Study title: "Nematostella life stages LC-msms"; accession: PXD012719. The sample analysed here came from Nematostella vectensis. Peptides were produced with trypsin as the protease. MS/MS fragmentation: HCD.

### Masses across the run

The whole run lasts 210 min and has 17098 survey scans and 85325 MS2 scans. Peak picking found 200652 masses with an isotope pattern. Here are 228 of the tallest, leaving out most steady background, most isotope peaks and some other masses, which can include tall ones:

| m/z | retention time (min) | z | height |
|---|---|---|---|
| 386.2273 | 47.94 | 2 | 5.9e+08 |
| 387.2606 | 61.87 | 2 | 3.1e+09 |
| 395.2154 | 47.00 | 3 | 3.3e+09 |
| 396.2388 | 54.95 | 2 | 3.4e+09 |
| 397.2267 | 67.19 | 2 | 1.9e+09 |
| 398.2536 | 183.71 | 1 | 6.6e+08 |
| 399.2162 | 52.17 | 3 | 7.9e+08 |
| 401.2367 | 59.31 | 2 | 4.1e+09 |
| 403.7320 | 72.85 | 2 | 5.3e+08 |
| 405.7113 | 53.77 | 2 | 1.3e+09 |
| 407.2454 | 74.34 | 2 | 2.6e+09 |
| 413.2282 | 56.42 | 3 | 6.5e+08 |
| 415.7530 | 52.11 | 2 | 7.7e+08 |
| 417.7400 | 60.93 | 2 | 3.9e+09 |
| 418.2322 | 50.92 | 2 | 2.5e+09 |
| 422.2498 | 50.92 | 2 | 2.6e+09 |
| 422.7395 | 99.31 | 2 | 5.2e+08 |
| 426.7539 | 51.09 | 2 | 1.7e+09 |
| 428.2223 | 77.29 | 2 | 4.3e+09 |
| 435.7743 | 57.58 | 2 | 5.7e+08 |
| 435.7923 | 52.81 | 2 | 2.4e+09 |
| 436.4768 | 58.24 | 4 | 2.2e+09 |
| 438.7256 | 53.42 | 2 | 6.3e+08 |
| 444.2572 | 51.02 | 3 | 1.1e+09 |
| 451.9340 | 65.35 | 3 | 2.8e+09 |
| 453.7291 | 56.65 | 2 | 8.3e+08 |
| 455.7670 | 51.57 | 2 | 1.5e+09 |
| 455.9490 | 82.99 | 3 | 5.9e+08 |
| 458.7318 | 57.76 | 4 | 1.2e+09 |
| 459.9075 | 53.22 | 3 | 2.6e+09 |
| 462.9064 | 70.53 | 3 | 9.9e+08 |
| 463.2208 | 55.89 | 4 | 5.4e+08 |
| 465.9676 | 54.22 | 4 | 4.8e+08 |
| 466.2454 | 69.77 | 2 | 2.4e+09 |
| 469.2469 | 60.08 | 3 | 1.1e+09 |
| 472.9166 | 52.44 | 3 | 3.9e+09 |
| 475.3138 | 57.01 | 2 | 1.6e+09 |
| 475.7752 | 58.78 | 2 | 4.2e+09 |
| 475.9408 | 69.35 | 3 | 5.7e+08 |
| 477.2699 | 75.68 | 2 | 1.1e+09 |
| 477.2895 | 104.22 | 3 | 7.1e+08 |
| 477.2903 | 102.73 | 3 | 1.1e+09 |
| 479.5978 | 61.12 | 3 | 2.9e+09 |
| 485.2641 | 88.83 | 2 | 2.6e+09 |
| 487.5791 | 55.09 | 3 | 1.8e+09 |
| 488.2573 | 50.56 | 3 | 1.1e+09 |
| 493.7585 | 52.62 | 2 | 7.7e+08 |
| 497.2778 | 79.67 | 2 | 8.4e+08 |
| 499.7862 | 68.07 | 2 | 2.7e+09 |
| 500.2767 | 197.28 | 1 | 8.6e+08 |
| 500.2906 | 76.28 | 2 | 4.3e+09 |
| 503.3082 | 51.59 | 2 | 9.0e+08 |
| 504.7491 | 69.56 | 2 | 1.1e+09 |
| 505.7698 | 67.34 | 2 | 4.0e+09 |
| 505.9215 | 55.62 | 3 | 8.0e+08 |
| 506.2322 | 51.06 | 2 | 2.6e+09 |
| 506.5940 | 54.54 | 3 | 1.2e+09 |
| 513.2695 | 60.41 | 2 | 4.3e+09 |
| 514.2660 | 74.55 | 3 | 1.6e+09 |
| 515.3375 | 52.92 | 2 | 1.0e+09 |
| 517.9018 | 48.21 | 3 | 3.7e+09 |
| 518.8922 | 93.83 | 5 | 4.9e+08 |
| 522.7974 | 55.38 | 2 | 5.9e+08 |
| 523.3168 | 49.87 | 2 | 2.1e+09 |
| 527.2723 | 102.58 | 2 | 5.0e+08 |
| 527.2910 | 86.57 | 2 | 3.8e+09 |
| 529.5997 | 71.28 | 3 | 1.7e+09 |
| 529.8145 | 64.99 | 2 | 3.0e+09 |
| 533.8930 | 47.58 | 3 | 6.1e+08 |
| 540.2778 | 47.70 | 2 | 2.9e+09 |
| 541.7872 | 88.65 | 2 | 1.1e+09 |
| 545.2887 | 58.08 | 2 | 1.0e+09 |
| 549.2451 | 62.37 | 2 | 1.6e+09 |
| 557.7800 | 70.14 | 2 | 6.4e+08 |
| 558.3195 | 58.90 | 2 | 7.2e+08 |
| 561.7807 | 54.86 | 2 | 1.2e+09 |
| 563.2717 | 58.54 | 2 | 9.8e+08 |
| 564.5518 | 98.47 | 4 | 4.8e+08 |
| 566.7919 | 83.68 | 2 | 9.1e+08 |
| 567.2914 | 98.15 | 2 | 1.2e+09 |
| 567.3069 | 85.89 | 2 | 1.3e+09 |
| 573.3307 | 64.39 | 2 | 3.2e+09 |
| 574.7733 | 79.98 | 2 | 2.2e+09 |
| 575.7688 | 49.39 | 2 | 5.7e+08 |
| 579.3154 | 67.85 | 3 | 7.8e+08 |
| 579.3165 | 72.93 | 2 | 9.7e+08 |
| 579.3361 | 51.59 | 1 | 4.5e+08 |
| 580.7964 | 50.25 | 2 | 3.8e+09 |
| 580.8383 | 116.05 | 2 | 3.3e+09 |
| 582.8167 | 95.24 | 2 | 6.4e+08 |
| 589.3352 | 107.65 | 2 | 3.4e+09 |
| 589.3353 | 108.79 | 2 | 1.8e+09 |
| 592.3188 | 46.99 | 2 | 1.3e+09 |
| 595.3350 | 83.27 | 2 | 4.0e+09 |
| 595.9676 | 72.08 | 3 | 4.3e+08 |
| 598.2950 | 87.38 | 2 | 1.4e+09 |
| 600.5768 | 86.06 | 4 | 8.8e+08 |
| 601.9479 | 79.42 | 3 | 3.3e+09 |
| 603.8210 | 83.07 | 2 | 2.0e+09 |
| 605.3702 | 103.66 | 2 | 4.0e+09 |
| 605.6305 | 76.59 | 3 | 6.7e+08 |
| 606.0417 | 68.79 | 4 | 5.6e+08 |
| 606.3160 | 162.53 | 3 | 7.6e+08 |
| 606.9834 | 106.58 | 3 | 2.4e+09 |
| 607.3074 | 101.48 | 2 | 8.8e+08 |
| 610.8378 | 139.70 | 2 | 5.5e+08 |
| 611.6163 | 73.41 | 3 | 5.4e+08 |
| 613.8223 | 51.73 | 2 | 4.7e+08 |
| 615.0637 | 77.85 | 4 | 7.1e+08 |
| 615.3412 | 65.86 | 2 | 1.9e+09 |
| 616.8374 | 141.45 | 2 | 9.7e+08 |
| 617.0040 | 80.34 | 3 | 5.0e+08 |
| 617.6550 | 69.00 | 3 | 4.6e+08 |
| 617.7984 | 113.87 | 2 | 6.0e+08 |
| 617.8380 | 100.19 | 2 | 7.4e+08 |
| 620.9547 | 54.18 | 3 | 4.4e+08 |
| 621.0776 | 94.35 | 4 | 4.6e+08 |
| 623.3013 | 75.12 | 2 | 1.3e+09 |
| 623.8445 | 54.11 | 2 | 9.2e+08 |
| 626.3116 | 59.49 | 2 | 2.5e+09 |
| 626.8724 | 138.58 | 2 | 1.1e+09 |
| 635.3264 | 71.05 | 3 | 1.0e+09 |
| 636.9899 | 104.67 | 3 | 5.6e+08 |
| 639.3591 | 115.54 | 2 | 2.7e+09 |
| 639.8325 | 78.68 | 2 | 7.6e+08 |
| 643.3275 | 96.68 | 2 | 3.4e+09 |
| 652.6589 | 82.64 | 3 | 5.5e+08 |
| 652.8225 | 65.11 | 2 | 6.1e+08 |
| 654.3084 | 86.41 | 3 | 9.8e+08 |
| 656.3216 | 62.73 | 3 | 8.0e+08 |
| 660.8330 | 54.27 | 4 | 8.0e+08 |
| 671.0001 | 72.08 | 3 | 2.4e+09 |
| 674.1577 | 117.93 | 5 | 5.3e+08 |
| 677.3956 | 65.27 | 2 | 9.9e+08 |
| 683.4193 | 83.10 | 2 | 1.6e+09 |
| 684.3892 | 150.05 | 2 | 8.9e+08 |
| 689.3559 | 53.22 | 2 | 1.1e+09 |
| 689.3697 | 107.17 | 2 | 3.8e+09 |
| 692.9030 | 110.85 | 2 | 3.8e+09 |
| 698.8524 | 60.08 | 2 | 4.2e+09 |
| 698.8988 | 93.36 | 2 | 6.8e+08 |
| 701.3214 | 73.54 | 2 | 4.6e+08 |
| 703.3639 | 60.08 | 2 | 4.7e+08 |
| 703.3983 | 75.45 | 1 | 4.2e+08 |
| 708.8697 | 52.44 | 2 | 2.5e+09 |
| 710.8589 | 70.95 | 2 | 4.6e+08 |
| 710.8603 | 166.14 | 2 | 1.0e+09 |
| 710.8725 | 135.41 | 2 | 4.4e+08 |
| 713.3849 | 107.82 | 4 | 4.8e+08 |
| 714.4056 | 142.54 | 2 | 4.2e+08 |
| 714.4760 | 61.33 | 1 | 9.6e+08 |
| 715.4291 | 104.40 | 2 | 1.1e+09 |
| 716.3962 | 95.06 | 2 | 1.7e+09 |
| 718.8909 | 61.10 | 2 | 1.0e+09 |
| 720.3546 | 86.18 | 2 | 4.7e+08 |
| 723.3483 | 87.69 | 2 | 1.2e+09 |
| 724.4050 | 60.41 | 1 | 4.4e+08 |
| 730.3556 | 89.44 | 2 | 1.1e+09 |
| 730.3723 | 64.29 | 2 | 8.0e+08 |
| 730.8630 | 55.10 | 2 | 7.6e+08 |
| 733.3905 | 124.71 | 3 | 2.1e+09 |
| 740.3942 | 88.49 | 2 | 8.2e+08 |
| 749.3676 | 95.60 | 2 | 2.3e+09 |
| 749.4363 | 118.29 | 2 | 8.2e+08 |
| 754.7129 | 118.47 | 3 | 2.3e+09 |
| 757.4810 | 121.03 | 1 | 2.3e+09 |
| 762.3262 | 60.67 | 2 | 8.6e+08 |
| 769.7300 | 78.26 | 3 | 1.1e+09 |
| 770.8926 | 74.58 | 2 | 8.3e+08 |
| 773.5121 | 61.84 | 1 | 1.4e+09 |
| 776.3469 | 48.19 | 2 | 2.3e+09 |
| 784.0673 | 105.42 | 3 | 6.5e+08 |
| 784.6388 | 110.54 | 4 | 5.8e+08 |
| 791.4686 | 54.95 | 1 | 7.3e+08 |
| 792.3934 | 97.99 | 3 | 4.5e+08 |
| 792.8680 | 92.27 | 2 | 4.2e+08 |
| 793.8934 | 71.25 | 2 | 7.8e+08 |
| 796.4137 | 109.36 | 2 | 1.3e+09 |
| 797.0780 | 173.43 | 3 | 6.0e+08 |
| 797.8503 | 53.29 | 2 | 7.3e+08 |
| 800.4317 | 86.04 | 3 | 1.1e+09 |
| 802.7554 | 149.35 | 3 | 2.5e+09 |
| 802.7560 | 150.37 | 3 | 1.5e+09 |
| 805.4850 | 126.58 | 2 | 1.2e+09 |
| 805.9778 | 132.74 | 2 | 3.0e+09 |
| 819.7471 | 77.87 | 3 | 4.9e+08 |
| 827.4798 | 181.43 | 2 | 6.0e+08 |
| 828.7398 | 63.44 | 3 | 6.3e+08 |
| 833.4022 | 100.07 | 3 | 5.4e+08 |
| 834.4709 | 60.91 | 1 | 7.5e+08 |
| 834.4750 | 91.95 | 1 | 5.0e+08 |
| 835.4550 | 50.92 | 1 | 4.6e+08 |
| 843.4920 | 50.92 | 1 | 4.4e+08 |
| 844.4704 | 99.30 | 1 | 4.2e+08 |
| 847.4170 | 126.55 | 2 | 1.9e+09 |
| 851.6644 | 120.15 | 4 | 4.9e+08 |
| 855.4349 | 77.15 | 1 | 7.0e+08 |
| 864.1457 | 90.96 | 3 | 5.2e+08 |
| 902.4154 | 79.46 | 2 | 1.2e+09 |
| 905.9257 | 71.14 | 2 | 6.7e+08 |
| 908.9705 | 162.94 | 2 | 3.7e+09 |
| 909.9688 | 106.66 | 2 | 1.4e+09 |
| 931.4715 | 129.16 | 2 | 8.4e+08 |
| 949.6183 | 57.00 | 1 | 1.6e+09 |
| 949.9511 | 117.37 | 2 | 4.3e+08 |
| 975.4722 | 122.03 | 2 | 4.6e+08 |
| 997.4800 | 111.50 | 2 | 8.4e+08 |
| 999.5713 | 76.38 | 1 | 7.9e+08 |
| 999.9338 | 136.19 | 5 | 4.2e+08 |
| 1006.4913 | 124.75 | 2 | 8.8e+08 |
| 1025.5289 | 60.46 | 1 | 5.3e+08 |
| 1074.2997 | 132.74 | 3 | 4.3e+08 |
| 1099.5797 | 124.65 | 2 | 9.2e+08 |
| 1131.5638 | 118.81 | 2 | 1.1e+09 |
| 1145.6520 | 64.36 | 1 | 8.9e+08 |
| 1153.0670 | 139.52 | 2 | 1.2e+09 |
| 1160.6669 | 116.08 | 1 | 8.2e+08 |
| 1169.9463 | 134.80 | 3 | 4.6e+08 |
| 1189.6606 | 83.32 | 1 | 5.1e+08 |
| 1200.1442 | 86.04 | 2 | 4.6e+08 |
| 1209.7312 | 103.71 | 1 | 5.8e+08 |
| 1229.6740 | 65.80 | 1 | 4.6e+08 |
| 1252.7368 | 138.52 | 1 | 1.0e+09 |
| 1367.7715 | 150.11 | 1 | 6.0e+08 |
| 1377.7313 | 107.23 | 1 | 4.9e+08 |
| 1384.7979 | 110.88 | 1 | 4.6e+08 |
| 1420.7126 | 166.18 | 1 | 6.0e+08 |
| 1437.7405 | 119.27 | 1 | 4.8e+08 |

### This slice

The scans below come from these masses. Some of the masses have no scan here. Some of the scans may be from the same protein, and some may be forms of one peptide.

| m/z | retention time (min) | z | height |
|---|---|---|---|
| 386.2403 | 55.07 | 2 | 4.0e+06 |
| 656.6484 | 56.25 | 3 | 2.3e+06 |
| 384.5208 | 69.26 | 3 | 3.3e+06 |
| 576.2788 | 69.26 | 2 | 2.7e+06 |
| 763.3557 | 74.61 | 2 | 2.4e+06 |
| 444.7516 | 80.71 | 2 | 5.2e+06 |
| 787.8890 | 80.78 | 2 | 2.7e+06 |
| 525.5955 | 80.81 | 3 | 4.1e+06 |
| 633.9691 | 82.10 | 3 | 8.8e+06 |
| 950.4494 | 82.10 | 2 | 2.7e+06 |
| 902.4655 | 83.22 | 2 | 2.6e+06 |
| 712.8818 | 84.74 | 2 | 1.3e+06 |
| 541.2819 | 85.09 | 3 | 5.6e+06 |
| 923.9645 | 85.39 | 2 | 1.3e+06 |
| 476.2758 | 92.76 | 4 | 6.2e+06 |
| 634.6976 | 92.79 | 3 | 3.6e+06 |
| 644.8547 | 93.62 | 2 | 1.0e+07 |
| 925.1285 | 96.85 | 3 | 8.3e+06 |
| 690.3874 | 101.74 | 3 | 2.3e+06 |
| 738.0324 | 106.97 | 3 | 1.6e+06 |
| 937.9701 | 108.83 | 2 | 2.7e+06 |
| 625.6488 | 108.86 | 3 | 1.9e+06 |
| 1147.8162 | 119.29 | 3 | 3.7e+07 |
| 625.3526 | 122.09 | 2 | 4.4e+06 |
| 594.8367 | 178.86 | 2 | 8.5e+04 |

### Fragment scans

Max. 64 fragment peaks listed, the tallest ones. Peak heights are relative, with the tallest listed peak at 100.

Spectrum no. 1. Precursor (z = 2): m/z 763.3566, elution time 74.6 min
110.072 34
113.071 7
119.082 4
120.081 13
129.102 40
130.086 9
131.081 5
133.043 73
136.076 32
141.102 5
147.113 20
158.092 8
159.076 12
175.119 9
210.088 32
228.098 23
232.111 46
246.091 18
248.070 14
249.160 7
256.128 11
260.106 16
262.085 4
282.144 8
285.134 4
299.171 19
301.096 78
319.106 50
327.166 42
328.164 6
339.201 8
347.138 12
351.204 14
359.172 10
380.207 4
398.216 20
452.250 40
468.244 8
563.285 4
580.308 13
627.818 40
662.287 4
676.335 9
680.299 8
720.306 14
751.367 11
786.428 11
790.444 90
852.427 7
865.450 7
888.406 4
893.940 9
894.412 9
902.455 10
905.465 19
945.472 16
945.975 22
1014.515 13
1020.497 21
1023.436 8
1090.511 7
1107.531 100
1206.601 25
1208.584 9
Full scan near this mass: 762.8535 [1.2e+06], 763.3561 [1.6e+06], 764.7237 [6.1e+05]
Potential peptides:
1. ASC[Carbamidomethyl]VSDDPLQTGFK as its M+1 isotope (prob. 99%)
Ions assigned:
Imm-F 120.081
y1-H2O 129.102
y1-NH3 130.086
a2 131.081
Imm-C(cam) 133.043
y1 147.113
b2 159.076
int(C[Carbamidomethyl]V-CO) 232.111
int(SC[Carbamidomethyl]) 248.070
int(C[Carbamidomethyl]V) 260.106
b3-H2O 301.096
b3 319.106
int(PLQ) 339.201
int(SC[Carbamidomethyl]V) 347.138
y3 351.204
y4 452.250
y5-NH3 563.285
y5 580.308
y7 790.444
y8 905.465
y9 1020.497
y10-NH3 1090.511
y10 1107.531
y11 1206.601

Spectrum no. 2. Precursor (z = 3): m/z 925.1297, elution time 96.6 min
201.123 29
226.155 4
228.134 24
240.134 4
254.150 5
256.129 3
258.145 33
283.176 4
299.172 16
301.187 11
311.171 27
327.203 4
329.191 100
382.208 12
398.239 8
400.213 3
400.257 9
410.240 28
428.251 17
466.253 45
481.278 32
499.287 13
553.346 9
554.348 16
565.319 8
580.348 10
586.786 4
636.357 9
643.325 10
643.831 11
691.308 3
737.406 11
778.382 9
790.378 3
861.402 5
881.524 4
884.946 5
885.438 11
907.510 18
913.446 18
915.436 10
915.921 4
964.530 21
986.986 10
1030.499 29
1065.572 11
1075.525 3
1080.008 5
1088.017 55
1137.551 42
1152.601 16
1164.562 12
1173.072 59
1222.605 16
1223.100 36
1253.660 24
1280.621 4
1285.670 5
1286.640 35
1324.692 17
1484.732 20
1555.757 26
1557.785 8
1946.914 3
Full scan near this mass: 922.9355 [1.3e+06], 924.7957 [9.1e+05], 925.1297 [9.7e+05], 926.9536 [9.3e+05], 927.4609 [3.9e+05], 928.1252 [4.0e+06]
Potential peptides: unknown

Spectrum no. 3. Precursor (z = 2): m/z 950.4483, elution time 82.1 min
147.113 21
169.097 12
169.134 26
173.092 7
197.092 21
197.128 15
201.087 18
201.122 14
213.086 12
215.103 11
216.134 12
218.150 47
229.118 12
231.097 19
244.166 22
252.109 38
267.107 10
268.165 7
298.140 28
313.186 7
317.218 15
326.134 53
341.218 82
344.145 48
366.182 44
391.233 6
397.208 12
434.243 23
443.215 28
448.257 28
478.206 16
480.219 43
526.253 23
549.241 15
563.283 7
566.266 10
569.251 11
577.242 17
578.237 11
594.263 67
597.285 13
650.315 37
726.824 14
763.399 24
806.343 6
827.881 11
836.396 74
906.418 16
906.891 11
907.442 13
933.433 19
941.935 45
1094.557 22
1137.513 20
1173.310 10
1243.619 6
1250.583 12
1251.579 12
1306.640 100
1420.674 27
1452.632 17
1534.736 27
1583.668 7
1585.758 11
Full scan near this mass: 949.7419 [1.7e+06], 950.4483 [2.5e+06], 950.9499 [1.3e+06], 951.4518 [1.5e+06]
Potential peptides:
1. VEHNNPDSMLLSDMVAK (prob. 99%)
Ions assigned:
y1 147.113
a2 201.122
int(PD) 213.086
y2 218.150
b2 229.118
int(HN) 252.109
int(EH) 267.107
y3 317.218
b3 366.182
y4 448.257
b4 480.219
y5 563.283
a5 566.266
b10++ 569.251
b5-NH3 577.242
b5 594.263
y6 650.315
b13++ 726.824
y7 763.399
b7 806.343
y15-NH3++ 827.881
y15++ 836.396
parent-NH3++ 941.935
y10 1094.557
b10 1137.513
b11 1250.583
b11 isotope 1251.579
y12 1306.640
y13 1420.674
b13 1452.632
y14 1534.736
b14 1583.668

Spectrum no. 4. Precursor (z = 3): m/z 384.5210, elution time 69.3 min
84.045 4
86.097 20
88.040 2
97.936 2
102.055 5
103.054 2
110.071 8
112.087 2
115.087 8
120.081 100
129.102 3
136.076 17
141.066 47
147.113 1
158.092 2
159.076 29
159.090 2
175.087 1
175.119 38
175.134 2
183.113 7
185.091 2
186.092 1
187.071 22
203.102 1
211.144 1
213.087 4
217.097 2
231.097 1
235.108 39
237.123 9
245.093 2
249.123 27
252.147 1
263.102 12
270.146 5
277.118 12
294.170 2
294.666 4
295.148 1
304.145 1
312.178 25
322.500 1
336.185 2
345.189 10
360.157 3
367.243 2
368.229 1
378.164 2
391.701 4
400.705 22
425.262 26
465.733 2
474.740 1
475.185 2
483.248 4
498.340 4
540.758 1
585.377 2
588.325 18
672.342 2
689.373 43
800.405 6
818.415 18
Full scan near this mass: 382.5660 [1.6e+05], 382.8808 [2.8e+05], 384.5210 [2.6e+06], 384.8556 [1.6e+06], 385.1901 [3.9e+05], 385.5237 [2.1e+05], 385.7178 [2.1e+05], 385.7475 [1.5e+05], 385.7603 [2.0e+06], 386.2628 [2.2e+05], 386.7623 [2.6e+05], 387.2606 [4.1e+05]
Potential peptides:
1. ADFETYLHR (prob. 99%)
Ions assigned:
Imm-E-H2O 84.045
Imm-L/I 86.097
Imm-D 88.040
Imm-E 102.055
Imm-H 110.071
Imm-R-NH3 112.087
Imm-F 120.081
Imm-Y 136.076
y1-NH3 158.092
a2 159.076
y1 175.119
b2 187.071
int(ET-CO) 203.102
int(ET-H2O) 213.087
int(ET) 231.097
int(DF-CO) 235.108
int(FE-CO) 249.123
int(DF) 263.102
int(FE) 277.118
y2-H2O 294.170
y4++ 294.666
y2-NH3 295.148
y2 312.178
y7+++ 322.500
y5-H2O++ 336.185
y5++ 345.189
int(FET-H2O) 360.157
int(FET) 378.164
y6-H2O++ 400.705
y3 425.262
y7++ 483.248
y8++ 540.758
y4 588.325
y5-NH3 672.342
y5 689.373
y6-H2O 800.405
y6 818.415

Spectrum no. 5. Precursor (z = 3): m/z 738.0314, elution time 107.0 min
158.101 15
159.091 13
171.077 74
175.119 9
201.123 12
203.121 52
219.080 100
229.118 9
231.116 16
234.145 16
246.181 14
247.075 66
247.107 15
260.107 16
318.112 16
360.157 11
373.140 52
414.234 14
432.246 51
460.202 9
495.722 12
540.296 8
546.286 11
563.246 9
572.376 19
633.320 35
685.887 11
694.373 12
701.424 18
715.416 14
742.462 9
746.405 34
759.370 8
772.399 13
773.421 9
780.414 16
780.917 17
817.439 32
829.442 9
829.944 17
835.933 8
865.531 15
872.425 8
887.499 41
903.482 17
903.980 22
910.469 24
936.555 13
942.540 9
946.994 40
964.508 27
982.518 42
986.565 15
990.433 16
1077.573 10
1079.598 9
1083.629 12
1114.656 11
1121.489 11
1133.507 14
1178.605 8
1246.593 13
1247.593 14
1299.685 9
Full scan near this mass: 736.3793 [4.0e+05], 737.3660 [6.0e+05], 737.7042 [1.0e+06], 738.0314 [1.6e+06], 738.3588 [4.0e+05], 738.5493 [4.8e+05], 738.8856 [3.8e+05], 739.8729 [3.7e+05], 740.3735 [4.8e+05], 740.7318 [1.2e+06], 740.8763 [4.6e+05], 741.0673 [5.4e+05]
Potential peptides:
1. DMASFNDRPVIFALSNPTSK as its M+2 isotope (prob. 90%)
Ions assigned:
int(LS) 201.123
a2 219.080
y2 234.145
b2 247.075
b3 318.112
y4-H2O 414.234
y4 432.246
y5 546.286
y6 633.320
y13++ 715.416
y7 746.405
y8 817.439
y15++ 829.944
y16++ 903.482
y16++ isotope 903.980
y17++ 946.994
y9 964.508
y18++ 982.518
b10 1133.507
b11 1246.593
b11 isotope 1247.593

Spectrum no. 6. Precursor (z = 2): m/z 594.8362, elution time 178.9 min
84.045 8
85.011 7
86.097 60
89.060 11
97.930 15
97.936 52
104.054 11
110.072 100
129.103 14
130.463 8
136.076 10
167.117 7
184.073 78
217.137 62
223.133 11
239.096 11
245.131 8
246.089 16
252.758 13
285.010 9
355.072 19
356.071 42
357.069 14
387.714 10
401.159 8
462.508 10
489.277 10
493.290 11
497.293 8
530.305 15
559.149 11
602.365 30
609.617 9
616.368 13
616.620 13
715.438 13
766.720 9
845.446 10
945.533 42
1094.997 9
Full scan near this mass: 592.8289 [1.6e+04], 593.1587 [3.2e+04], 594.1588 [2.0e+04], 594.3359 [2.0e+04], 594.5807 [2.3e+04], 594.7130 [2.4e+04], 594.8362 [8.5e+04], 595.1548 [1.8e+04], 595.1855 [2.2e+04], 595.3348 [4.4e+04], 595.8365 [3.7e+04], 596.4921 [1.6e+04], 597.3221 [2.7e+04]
Potential peptides: not identified

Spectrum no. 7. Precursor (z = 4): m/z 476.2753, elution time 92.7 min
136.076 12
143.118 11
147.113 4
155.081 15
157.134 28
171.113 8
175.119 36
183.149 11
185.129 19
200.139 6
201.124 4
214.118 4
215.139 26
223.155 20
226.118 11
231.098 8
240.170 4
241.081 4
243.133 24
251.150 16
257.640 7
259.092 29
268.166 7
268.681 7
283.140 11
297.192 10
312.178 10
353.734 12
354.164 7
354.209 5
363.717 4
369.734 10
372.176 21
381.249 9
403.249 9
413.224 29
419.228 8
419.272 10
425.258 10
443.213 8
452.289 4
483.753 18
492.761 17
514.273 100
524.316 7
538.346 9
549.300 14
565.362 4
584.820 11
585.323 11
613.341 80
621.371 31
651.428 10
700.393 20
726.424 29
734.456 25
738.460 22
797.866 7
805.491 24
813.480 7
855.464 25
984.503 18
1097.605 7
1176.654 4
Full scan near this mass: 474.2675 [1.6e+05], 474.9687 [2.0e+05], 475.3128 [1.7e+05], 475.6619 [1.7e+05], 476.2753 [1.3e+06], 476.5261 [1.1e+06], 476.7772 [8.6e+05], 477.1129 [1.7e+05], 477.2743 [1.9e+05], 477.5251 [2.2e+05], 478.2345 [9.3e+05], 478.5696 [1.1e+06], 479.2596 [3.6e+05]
Potential peptides:
1. GPAKPLGLALEEIVTTHR (prob. 99%)
Ions assigned:
int(LG-CO) 143.118
b2 155.081
int(LA-CO) 157.134
int(LG) 171.113
y1 175.119
int(LA) 185.129
int(AK) 200.139
int(VT) 201.124
int(LE-CO) 215.139
b3 226.118
int(EE-CO) 231.098
int(EE-H2O) 241.081
int(LE) 243.133
y4++ 257.640
int(EE) 259.092
int(PLG) 268.166
int(PAK) 297.192
y2 312.178
int(LEE-H2O) 354.164
b4 354.209
y6++ 363.717
int(LEE) 372.176
int(PLGL) 381.249
b9++ 403.249
y3 413.224
y7-H2O++ 419.228
int(ALEE) 443.213
int(PLGLA) 452.289
y8-H2O++ 483.753
y8++ 492.761
y4 514.273
b11++ 524.316
y9++ 549.300
y10++ 584.820
y10++ isotope 585.323
y5 613.341
b7 621.371
y6 726.424
b8 734.456
b9 805.491
y7 855.464
y8 984.503
y9 1097.605
b12 1176.654

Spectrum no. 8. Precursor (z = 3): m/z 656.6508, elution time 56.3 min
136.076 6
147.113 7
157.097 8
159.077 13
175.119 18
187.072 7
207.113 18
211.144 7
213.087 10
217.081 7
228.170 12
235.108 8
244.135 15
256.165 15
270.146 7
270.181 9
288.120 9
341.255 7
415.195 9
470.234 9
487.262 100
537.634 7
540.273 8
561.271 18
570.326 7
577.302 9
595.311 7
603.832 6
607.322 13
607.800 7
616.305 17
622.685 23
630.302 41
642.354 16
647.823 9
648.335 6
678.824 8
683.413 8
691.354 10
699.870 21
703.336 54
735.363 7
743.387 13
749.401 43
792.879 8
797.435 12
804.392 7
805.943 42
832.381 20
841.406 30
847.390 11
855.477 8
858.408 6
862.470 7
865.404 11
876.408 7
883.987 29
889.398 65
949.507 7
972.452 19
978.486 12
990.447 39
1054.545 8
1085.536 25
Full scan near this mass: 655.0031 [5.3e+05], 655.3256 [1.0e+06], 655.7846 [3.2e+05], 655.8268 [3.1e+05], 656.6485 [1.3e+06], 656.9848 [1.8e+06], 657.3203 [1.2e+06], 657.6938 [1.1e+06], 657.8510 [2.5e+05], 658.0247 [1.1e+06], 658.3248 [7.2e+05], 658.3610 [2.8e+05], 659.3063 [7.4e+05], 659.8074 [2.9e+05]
Potential peptides:
1. SFKVDNSSLTGESEPQSR (prob. 99%)
Ions assigned:
int(TG) 159.077
y1 175.119
int(GE) 187.072
a2 207.113
int(ES) 217.081
int(KV) 228.170
b2 235.108
y4++ 244.135
int(TGE) 288.120
y4-NH3 470.234
y4 487.262
b10++ 540.273
b5 577.302
y5 616.305
y12-H2O++ 630.302
y6 703.336
y7 832.381
b8-H2O 847.390
y16-H2O++ 858.408
b8 865.404
y8 889.398
b9 978.486
y9 990.447

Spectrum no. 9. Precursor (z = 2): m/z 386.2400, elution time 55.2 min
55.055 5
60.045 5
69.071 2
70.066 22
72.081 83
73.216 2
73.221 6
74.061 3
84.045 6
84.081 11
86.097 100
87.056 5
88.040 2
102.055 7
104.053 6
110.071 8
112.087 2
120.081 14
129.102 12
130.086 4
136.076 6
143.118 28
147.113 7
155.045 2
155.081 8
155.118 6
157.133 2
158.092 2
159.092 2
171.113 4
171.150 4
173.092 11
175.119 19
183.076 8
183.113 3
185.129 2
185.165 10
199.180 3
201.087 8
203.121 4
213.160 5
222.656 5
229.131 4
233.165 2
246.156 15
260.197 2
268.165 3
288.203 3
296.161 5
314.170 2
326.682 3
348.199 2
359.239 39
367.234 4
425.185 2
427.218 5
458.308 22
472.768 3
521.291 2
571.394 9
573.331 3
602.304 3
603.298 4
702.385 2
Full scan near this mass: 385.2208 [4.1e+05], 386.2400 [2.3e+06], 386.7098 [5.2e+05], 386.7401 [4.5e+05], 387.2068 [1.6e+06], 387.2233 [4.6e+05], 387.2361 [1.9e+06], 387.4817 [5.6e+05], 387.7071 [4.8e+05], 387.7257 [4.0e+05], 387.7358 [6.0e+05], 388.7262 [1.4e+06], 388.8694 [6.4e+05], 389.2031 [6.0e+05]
Potential peptides:
1. EALVLAR (prob. 80%)
2. something unlisted (prob. 20%)
Ions assigned:
Imm-V 72.081
Imm-E-H2O 84.045
Imm-L/I 86.097
a1 102.055
Imm-R-NH3 112.087
int(AL-CO) 157.133
y1-NH3 158.092
a2 173.092
y1 175.119
b2-H2O 183.076
int(AL) 185.129
int(LV-CO) 185.165
b2 201.087
int(LV) 213.160
y2-NH3 229.131
y2 246.156
b3-H2O 296.161
b3 314.170
y3 359.239
y4 458.308
y5 571.394

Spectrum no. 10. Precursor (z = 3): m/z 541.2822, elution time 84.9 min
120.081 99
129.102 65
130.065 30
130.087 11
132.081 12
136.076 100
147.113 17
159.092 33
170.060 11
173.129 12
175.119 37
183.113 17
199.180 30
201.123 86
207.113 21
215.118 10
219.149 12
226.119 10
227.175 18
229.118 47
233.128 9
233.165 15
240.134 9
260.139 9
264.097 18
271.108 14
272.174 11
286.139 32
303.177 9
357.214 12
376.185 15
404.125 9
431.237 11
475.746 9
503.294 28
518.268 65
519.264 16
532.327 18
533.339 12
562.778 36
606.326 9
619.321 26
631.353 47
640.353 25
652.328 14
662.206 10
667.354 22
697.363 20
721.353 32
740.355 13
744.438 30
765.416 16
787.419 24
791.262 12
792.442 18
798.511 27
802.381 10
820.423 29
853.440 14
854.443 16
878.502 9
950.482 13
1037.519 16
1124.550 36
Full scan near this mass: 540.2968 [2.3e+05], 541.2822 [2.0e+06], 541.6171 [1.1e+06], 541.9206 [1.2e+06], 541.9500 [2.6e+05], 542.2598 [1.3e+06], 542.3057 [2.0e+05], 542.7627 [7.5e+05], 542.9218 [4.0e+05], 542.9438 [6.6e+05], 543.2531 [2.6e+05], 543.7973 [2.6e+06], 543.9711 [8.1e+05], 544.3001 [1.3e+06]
Potential peptides:
1. VEGVISSYFHSIQR (prob. 99%)
Ions assigned:
Imm-F 120.081
Imm-Y 136.076
y1 175.119
a2 201.123
b2 229.118
b3 286.139
y2 303.177
int(GVIS) 357.214
y7++ 475.746
y4 503.294
y8++ 519.264
y9++ 562.778
y10++ 619.321
y5 640.353
y12++ 697.363
y6 787.419
y7 950.482
y8 1037.519
y9 1124.550
Probably mixed in: WTPDDKLLYINDK, charge 3, m/z 540.95; its peaks: y1 147.113, y3 376.185, y5 652.328, y6 765.416, y7 878.502

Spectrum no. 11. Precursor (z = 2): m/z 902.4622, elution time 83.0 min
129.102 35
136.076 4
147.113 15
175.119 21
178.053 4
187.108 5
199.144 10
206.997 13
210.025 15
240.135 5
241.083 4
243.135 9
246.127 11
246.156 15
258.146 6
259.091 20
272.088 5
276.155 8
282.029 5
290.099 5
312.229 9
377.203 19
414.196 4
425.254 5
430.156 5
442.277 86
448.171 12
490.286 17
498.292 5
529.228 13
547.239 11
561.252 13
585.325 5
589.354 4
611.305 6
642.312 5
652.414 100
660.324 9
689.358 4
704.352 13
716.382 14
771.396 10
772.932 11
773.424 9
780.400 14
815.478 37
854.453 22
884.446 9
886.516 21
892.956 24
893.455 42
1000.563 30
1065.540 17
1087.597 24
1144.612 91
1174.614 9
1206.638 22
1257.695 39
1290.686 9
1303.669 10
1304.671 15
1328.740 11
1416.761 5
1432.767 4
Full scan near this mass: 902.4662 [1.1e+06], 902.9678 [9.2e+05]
Potential peptides:
1. VSSDSALGSNAYPIPVAR (prob. 99%)
Ions assigned:
Imm-Y 136.076
y1 175.119
b2 187.108
int(LGS-H2O) 240.135
y2 246.156
int(LGS) 258.146
int(SSD-H2O) 272.088
int(SSD) 290.099
y4-NH3 425.254
y4 442.277
b6-H2O 529.228
b6 547.239
b7-H2O 642.312
y6 652.414
b7 660.324
y7 815.478
y8 886.516
parent-H2O++ 893.455
y9 1000.563
y10 1087.597
y11 1144.612
y12 1257.695
y13 1328.740

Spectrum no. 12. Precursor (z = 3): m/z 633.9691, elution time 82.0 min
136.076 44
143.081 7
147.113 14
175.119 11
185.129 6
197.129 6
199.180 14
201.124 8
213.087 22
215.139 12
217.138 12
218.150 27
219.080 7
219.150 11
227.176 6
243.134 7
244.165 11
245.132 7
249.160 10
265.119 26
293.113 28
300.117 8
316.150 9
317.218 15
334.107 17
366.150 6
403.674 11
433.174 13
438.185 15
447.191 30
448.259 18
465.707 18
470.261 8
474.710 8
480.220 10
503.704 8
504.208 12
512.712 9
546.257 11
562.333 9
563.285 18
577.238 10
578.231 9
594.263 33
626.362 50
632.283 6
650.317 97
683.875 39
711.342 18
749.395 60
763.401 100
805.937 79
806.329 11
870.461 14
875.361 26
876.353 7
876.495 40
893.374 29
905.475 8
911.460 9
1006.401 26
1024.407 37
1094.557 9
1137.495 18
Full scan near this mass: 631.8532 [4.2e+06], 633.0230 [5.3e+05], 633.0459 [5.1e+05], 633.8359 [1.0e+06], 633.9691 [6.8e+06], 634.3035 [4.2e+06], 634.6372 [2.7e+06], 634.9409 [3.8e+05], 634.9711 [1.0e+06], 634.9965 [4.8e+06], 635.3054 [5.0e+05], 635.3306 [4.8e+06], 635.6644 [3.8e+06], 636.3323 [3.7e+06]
The same neutral mass as scan 3, in a different charge state and at about the same time. The peaks in common include scan 3's y1, y2, y3, y4, y5, y6, y7 and y10.
Potential peptides:
1. VEHNNPDSMLLSDMVAK (prob. 99%)
Ions assigned:
y1 147.113
int(LL-CO) 199.180
a2 201.124
int(PD) 213.087
int(ML-CO) 217.138
y2 218.150
int(SM) 219.080
int(LL) 227.176
int(ML) 245.132
int(PDS) 300.117
int(LSD) 316.150
y3 317.218
int(DSM) 334.107
int(HNN) 366.150
b7++ 403.674
int(SDMV) 433.174
b8-H2O++ 438.185
b8++ 447.191
y4 448.259
b4 480.220
b9-H2O++ 503.704
b9++ 512.712
y5-NH3 546.257
y5 563.285
b5-NH3 577.238
b5 594.263
y6 650.317
y7 763.401
b8-H2O 875.361
b8-NH3 876.353
b8 893.374
b9-H2O 1006.401
b9 1024.407
y10 1094.557
b10 1137.495

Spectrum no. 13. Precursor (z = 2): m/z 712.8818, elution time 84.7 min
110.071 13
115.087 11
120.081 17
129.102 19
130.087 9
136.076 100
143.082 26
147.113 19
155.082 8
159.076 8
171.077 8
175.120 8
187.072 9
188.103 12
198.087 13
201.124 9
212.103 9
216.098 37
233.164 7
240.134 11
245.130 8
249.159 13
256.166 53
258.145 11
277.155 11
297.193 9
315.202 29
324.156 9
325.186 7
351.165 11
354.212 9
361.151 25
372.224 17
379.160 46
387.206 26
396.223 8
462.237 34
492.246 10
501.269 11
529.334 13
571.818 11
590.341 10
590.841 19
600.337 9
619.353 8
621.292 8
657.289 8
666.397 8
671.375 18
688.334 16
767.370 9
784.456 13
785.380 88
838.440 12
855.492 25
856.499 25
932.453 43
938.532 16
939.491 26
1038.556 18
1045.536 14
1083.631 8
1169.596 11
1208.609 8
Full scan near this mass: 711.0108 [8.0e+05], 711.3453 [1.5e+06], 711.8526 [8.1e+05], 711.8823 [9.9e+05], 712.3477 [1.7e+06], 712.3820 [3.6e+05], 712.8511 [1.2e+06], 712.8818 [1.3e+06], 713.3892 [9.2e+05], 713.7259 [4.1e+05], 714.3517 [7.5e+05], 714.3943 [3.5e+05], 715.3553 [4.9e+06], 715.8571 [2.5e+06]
Potential peptides:
1. [Carbamyl]-VIMVTGDHPITAK (prob. 85%)
2. something unlisted (prob. 15%)
Ions assigned:
Imm-H 110.071
a1 115.087
y1-H2O 129.102
y1-NH3 130.087
b1 143.082
y1 147.113
y2-NH3 201.124
int(VTG-H2O) 240.134
b2 256.166
int(VTG) 258.145
y6-NH3++ 325.186
b3 387.206
y5 529.334
y6 666.397
y8 838.440
y9 939.491
y10 1038.556
y11 1169.596

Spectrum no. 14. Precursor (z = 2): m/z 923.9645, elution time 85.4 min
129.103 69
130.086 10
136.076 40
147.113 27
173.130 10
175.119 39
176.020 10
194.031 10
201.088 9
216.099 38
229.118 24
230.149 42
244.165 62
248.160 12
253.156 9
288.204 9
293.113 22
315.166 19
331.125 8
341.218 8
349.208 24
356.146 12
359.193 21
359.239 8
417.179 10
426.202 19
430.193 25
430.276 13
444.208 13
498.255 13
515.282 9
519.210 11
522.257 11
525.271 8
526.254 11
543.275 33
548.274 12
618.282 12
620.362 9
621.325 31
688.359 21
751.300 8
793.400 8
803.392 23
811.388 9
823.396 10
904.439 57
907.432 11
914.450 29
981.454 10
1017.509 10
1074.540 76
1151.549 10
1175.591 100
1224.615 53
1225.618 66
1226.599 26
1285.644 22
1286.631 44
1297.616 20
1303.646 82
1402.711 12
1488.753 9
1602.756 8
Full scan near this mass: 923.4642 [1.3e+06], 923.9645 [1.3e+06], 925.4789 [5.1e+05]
Potential peptides:
1. LDTNVQTGLTDEEAAIR as its M+1 isotope (prob. 99%)
Ions assigned:
y1 175.119
int(EA) 201.088
int(TN) 216.099
b2 229.118
y2 288.204
int(TNV) 315.166
int(DTN) 331.125
y3 359.239
b4-H2O 426.202
int(DTNV) 430.193
y4 430.276
b4 444.208
a5 515.282
b5-H2O 525.271
b5-NH3 526.254
b5 543.275
y6 688.359
y7 803.392
b8-H2O 811.388
y8 904.439
parent-H2O++ 914.450
y9 1017.509
y10 1074.540
y11 1175.591
y12-H2O 1285.644
y12-NH3 1286.631
y12 1303.646
y13 1402.711

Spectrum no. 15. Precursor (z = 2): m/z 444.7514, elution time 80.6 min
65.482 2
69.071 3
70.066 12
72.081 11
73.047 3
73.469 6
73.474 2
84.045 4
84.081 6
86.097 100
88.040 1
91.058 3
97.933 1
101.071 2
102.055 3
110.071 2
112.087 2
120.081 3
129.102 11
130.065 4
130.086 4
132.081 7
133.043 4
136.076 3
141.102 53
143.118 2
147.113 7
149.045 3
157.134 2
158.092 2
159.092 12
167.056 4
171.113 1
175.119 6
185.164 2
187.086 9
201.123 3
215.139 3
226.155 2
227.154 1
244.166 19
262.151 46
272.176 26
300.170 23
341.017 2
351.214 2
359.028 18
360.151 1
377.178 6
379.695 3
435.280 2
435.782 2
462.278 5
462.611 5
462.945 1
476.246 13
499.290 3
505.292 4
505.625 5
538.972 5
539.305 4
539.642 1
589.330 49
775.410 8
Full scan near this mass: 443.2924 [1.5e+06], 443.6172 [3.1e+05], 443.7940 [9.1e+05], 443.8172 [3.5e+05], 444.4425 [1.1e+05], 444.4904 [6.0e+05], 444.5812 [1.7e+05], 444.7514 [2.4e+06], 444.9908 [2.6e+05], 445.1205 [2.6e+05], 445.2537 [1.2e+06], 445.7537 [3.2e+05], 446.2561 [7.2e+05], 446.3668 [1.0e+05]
Potential peptides:
1. IWLVDSR (prob. 99%)
Ions assigned:
Imm-V 72.081
Imm-L/I 86.097
Imm-D 88.040
Imm-R-NH3 112.087
y1-NH3 158.092
Imm-W 159.092
y1 175.119
y2 262.151
a2 272.176
b2 300.170
y3-NH3 360.151
y3 377.178
y6-NH3++ 379.695
y4 476.246
y5 589.330
y6 775.410

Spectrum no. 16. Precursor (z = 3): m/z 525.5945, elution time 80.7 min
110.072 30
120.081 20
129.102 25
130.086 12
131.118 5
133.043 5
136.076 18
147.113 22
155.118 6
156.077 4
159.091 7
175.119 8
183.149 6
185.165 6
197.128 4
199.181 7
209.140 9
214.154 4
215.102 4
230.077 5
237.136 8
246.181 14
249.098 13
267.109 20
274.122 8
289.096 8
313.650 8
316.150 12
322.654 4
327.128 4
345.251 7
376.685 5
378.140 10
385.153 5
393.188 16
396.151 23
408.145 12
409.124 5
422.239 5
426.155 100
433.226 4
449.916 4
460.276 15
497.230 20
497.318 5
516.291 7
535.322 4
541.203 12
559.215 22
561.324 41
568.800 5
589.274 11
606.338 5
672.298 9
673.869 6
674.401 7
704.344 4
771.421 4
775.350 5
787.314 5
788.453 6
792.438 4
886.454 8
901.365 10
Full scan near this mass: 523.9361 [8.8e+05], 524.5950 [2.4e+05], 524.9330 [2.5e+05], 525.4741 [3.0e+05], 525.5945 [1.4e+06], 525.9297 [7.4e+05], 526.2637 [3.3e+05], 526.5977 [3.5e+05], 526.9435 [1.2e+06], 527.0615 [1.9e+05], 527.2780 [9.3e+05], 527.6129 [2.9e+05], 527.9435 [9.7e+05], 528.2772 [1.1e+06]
Potential peptides:
1. EHEYIDNLTDVVK (prob. 99%)
Ions assigned:
Imm-H 110.072
y1-H2O 129.102
y1-NH3 130.086
Imm-Y 136.076
y1 147.113
int(DV) 215.102
int(DN) 230.077
y2 246.181
b2-H2O 249.098
b2 267.109
int(TDV) 316.150
y3 345.251
b3-H2O 378.140
b3 396.151
y4 460.276
b4-H2O 541.203
b4 559.215
y5 561.324
b5 672.298
y6 674.401
y7-NH3 771.421
y7 788.453
y8-NH3 886.454
b7 901.365

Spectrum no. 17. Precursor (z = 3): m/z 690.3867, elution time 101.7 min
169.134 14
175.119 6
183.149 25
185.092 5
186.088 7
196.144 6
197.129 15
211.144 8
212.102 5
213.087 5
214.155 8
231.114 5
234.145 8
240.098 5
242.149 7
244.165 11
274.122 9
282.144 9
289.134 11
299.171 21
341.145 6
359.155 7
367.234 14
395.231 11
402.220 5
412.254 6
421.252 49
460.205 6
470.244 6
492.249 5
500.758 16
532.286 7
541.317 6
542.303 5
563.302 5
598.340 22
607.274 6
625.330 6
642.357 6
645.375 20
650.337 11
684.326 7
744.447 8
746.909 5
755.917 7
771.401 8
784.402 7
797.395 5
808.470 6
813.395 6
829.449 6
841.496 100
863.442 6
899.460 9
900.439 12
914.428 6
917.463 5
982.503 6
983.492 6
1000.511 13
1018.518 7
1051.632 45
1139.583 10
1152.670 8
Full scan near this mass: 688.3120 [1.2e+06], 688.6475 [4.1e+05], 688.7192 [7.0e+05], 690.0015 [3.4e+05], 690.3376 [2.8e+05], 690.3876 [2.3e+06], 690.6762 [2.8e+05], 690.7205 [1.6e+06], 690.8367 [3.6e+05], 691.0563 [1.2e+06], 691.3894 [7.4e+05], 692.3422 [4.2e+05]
Potential peptides:
1. QGLLFTEQTPIPVLC[Carbamidomethyl]KPK (prob. 99%)
Ions assigned:
int(PV-CO) 169.134
int(PI-CO) 183.149
b2 186.088
int(PV) 197.129
int(PI) 211.144
y2 244.165
int(LC[Carbamidomethyl]) 274.122
b3-NH3 282.144
int(C[Carbamidomethyl]K) 289.134
b3 299.171
int(TEQ-H2O) 341.145
int(TEQ) 359.155
b4-NH3 395.231
b4 412.254
y7++ 421.252
int(TEQT) 460.205
int(PVLC[Carbamidomethyl]) 470.244
y4 532.286
b5-H2O 541.317
int(PVLC[Carbamidomethyl]K) 598.340
b6-H2O 642.357
y5 645.375
y6 744.447
y13-H2O++ 746.909
y13++ 755.917
b7-H2O 771.401
y14++ 829.449
y7 841.496
b8-H2O 899.460
b8-NH3 900.439
b8 917.463
b9-H2O 1000.511
b9 1018.518
y9 1051.632
y10 1152.670

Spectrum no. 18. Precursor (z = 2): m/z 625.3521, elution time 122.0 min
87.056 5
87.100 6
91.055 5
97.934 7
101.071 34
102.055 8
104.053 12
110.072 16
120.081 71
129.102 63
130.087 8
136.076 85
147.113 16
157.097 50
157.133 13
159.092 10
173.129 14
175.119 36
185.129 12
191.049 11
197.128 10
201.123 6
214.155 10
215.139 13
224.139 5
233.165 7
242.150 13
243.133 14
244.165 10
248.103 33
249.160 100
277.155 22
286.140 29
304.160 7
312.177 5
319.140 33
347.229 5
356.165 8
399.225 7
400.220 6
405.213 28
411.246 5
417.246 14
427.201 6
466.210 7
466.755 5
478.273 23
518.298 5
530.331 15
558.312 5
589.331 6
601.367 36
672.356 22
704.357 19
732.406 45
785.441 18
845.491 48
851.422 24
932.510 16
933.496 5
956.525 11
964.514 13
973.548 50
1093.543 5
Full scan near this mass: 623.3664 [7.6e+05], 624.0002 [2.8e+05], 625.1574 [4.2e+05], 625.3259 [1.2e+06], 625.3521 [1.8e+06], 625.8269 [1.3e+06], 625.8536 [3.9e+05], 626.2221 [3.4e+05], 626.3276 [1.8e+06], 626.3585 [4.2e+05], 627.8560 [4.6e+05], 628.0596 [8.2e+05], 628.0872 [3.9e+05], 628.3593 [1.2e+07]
Potential peptides:
1. YIQLMALLER (prob. 99%)
Ions assigned:
Imm-Q 101.071
Imm-E 102.055
Imm-M 104.053
Imm-Y 136.076
int(AL-CO) 157.133
y1 175.119
int(AL) 185.129
int(IQ-CO) 214.155
int(LE-CO) 215.139
int(IQ) 242.150
int(LE) 243.133
a2 249.160
b2 277.155
y2 304.160
y3-NH3 400.220
b3 405.213
y3 417.246
y8-H2O++ 478.273
b4 518.298
y4 530.331
y5 601.367
y6 732.406
y7 845.491
y8-NH3 956.525
y8 973.548

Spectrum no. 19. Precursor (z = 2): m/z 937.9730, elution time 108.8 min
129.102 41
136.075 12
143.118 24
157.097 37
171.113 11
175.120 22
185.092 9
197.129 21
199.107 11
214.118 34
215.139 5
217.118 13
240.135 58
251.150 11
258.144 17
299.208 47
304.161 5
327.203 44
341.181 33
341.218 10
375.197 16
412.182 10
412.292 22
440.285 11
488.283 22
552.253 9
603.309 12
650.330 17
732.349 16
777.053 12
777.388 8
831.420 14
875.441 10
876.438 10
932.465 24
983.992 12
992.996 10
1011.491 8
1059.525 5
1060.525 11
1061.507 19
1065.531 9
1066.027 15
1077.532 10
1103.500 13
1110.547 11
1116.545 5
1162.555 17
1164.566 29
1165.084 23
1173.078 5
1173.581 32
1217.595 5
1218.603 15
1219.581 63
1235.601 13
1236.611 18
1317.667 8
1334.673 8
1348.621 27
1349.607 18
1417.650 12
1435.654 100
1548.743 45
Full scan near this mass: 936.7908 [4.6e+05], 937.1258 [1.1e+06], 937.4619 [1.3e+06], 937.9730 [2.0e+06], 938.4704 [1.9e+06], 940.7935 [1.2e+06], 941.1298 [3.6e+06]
Potential peptides:
1. GVGIISEGTETVEDIAER (prob. 99%)
Ions assigned:
a2 129.102
int(GI-CO) 143.118
b2 157.097
int(GI) 171.113
y1 175.120
b3 214.118
a4 299.208
y2 304.161
b4 327.203
y3 375.197
a5 412.292
b5 440.285
y4 488.283
y5 603.309
y6 732.349
y7 831.420
y8 932.465
y9 1061.507
y10 1162.555
y11 1219.581
y12 1348.621
y13-H2O 1417.650
y13 1435.654
y14 1548.743

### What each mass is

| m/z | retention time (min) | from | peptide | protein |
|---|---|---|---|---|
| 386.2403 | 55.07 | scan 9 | EALVLAR (uncertain) | v1g215604, if the peptide is right |
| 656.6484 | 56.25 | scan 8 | SFKVDNSSLTGESEPQSR | Sodium/potassium-transporting ATPase subunit alpha (A7S6M1) |
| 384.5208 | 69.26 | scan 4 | ADFETYLHR | RNA helicase (A7RPJ2) |
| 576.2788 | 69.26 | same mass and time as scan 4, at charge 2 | ADFETYLHR | RNA helicase (A7RPJ2) |
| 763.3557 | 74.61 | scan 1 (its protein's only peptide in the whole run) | ASC[Carbamidomethyl]VSDDPLQTGFK as its M+1 isotope | Uncharacterized protein (A7RNL0) (rests on one peptide) |
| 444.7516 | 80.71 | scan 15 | IWLVDSR | Malic enzyme (A7SRZ0) |
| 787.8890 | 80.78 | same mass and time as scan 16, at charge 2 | EHEYIDNLTDVVK | Malic enzyme (A7SRZ0) |
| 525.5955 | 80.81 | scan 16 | EHEYIDNLTDVVK | Malic enzyme (A7SRZ0) |
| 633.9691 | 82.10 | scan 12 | VEHNNPDSMLLSDMVAK | v1g215604 |
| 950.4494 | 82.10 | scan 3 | VEHNNPDSMLLSDMVAK | v1g215604 |
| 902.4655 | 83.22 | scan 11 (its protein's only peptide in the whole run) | VSSDSALGSNAYPIPVAR | Uncharacterized protein (A7RNL0) (rests on one peptide) |
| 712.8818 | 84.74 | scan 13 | [Carbamyl]-VIMVTGDHPITAK | Sodium/potassium-transporting ATPase subunit alpha (A7S6M1) |
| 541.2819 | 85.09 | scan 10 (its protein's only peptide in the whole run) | VEGVISSYFHSIQR | C2 domain-containing protein (A7RW53) (rests on one peptide) |
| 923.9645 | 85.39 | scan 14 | LDTNVQTGLTDEEAAIR as its M+1 isotope | Sodium/potassium-transporting ATPase subunit alpha (A7S6M1) |
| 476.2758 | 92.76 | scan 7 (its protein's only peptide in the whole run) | GPAKPLGLALEEIVTTHR | IMD domain-containing protein (A7SCN5) (rests on one peptide) |
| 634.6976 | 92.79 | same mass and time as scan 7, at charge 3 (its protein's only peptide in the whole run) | GPAKPLGLALEEIVTTHR | IMD domain-containing protein (A7SCN5) (rests on one peptide) |
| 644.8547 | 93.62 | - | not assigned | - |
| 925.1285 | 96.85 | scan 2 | not assigned | - |
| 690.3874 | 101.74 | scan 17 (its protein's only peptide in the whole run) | QGLLFTEQTPIPVLC[Carbamidomethyl]KPK | bbip1 (rests on one peptide) |
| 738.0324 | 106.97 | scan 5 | DMASFNDRPVIFALSNPTSK as its M+2 isotope | Malic enzyme (A7SRZ0) |
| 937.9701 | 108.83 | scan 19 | GVGIISEGTETVEDIAER | Sodium/potassium-transporting ATPase subunit alpha (A7S6M1) |
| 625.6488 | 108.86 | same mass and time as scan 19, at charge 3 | GVGIISEGTETVEDIAER | Sodium/potassium-transporting ATPase subunit alpha (A7S6M1) |
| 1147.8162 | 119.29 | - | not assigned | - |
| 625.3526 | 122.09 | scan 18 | YIQLMALLER | Malic enzyme (A7SRZ0) |
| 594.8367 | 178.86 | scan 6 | not assigned | - |

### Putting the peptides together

- Scans 1 and 11: 2 peptides of Uncharacterized protein (NEMVEDRAFT_v1g239612, A7RNL0). These scans cover residues 228-245 and 282-295 of its 499 residues.
- Scans 5, 15, 16 and 18: 4 peptides of Malic enzyme (NEMVEDRAFT_v1g173675, A7SRZ0). These scans cover residues 72-81, 331-337, 359-371 and 395-414 of its 565 residues.
- Scans 8, 13, 14 and 19: 4 peptides of Sodium/potassium-transporting ATPase subunit alpha (NEMVEDRAFT_v1g186331, A7S6M1). These scans cover residues 83-99, 238-255, 657-669 and 674-691 of its 1067 residues.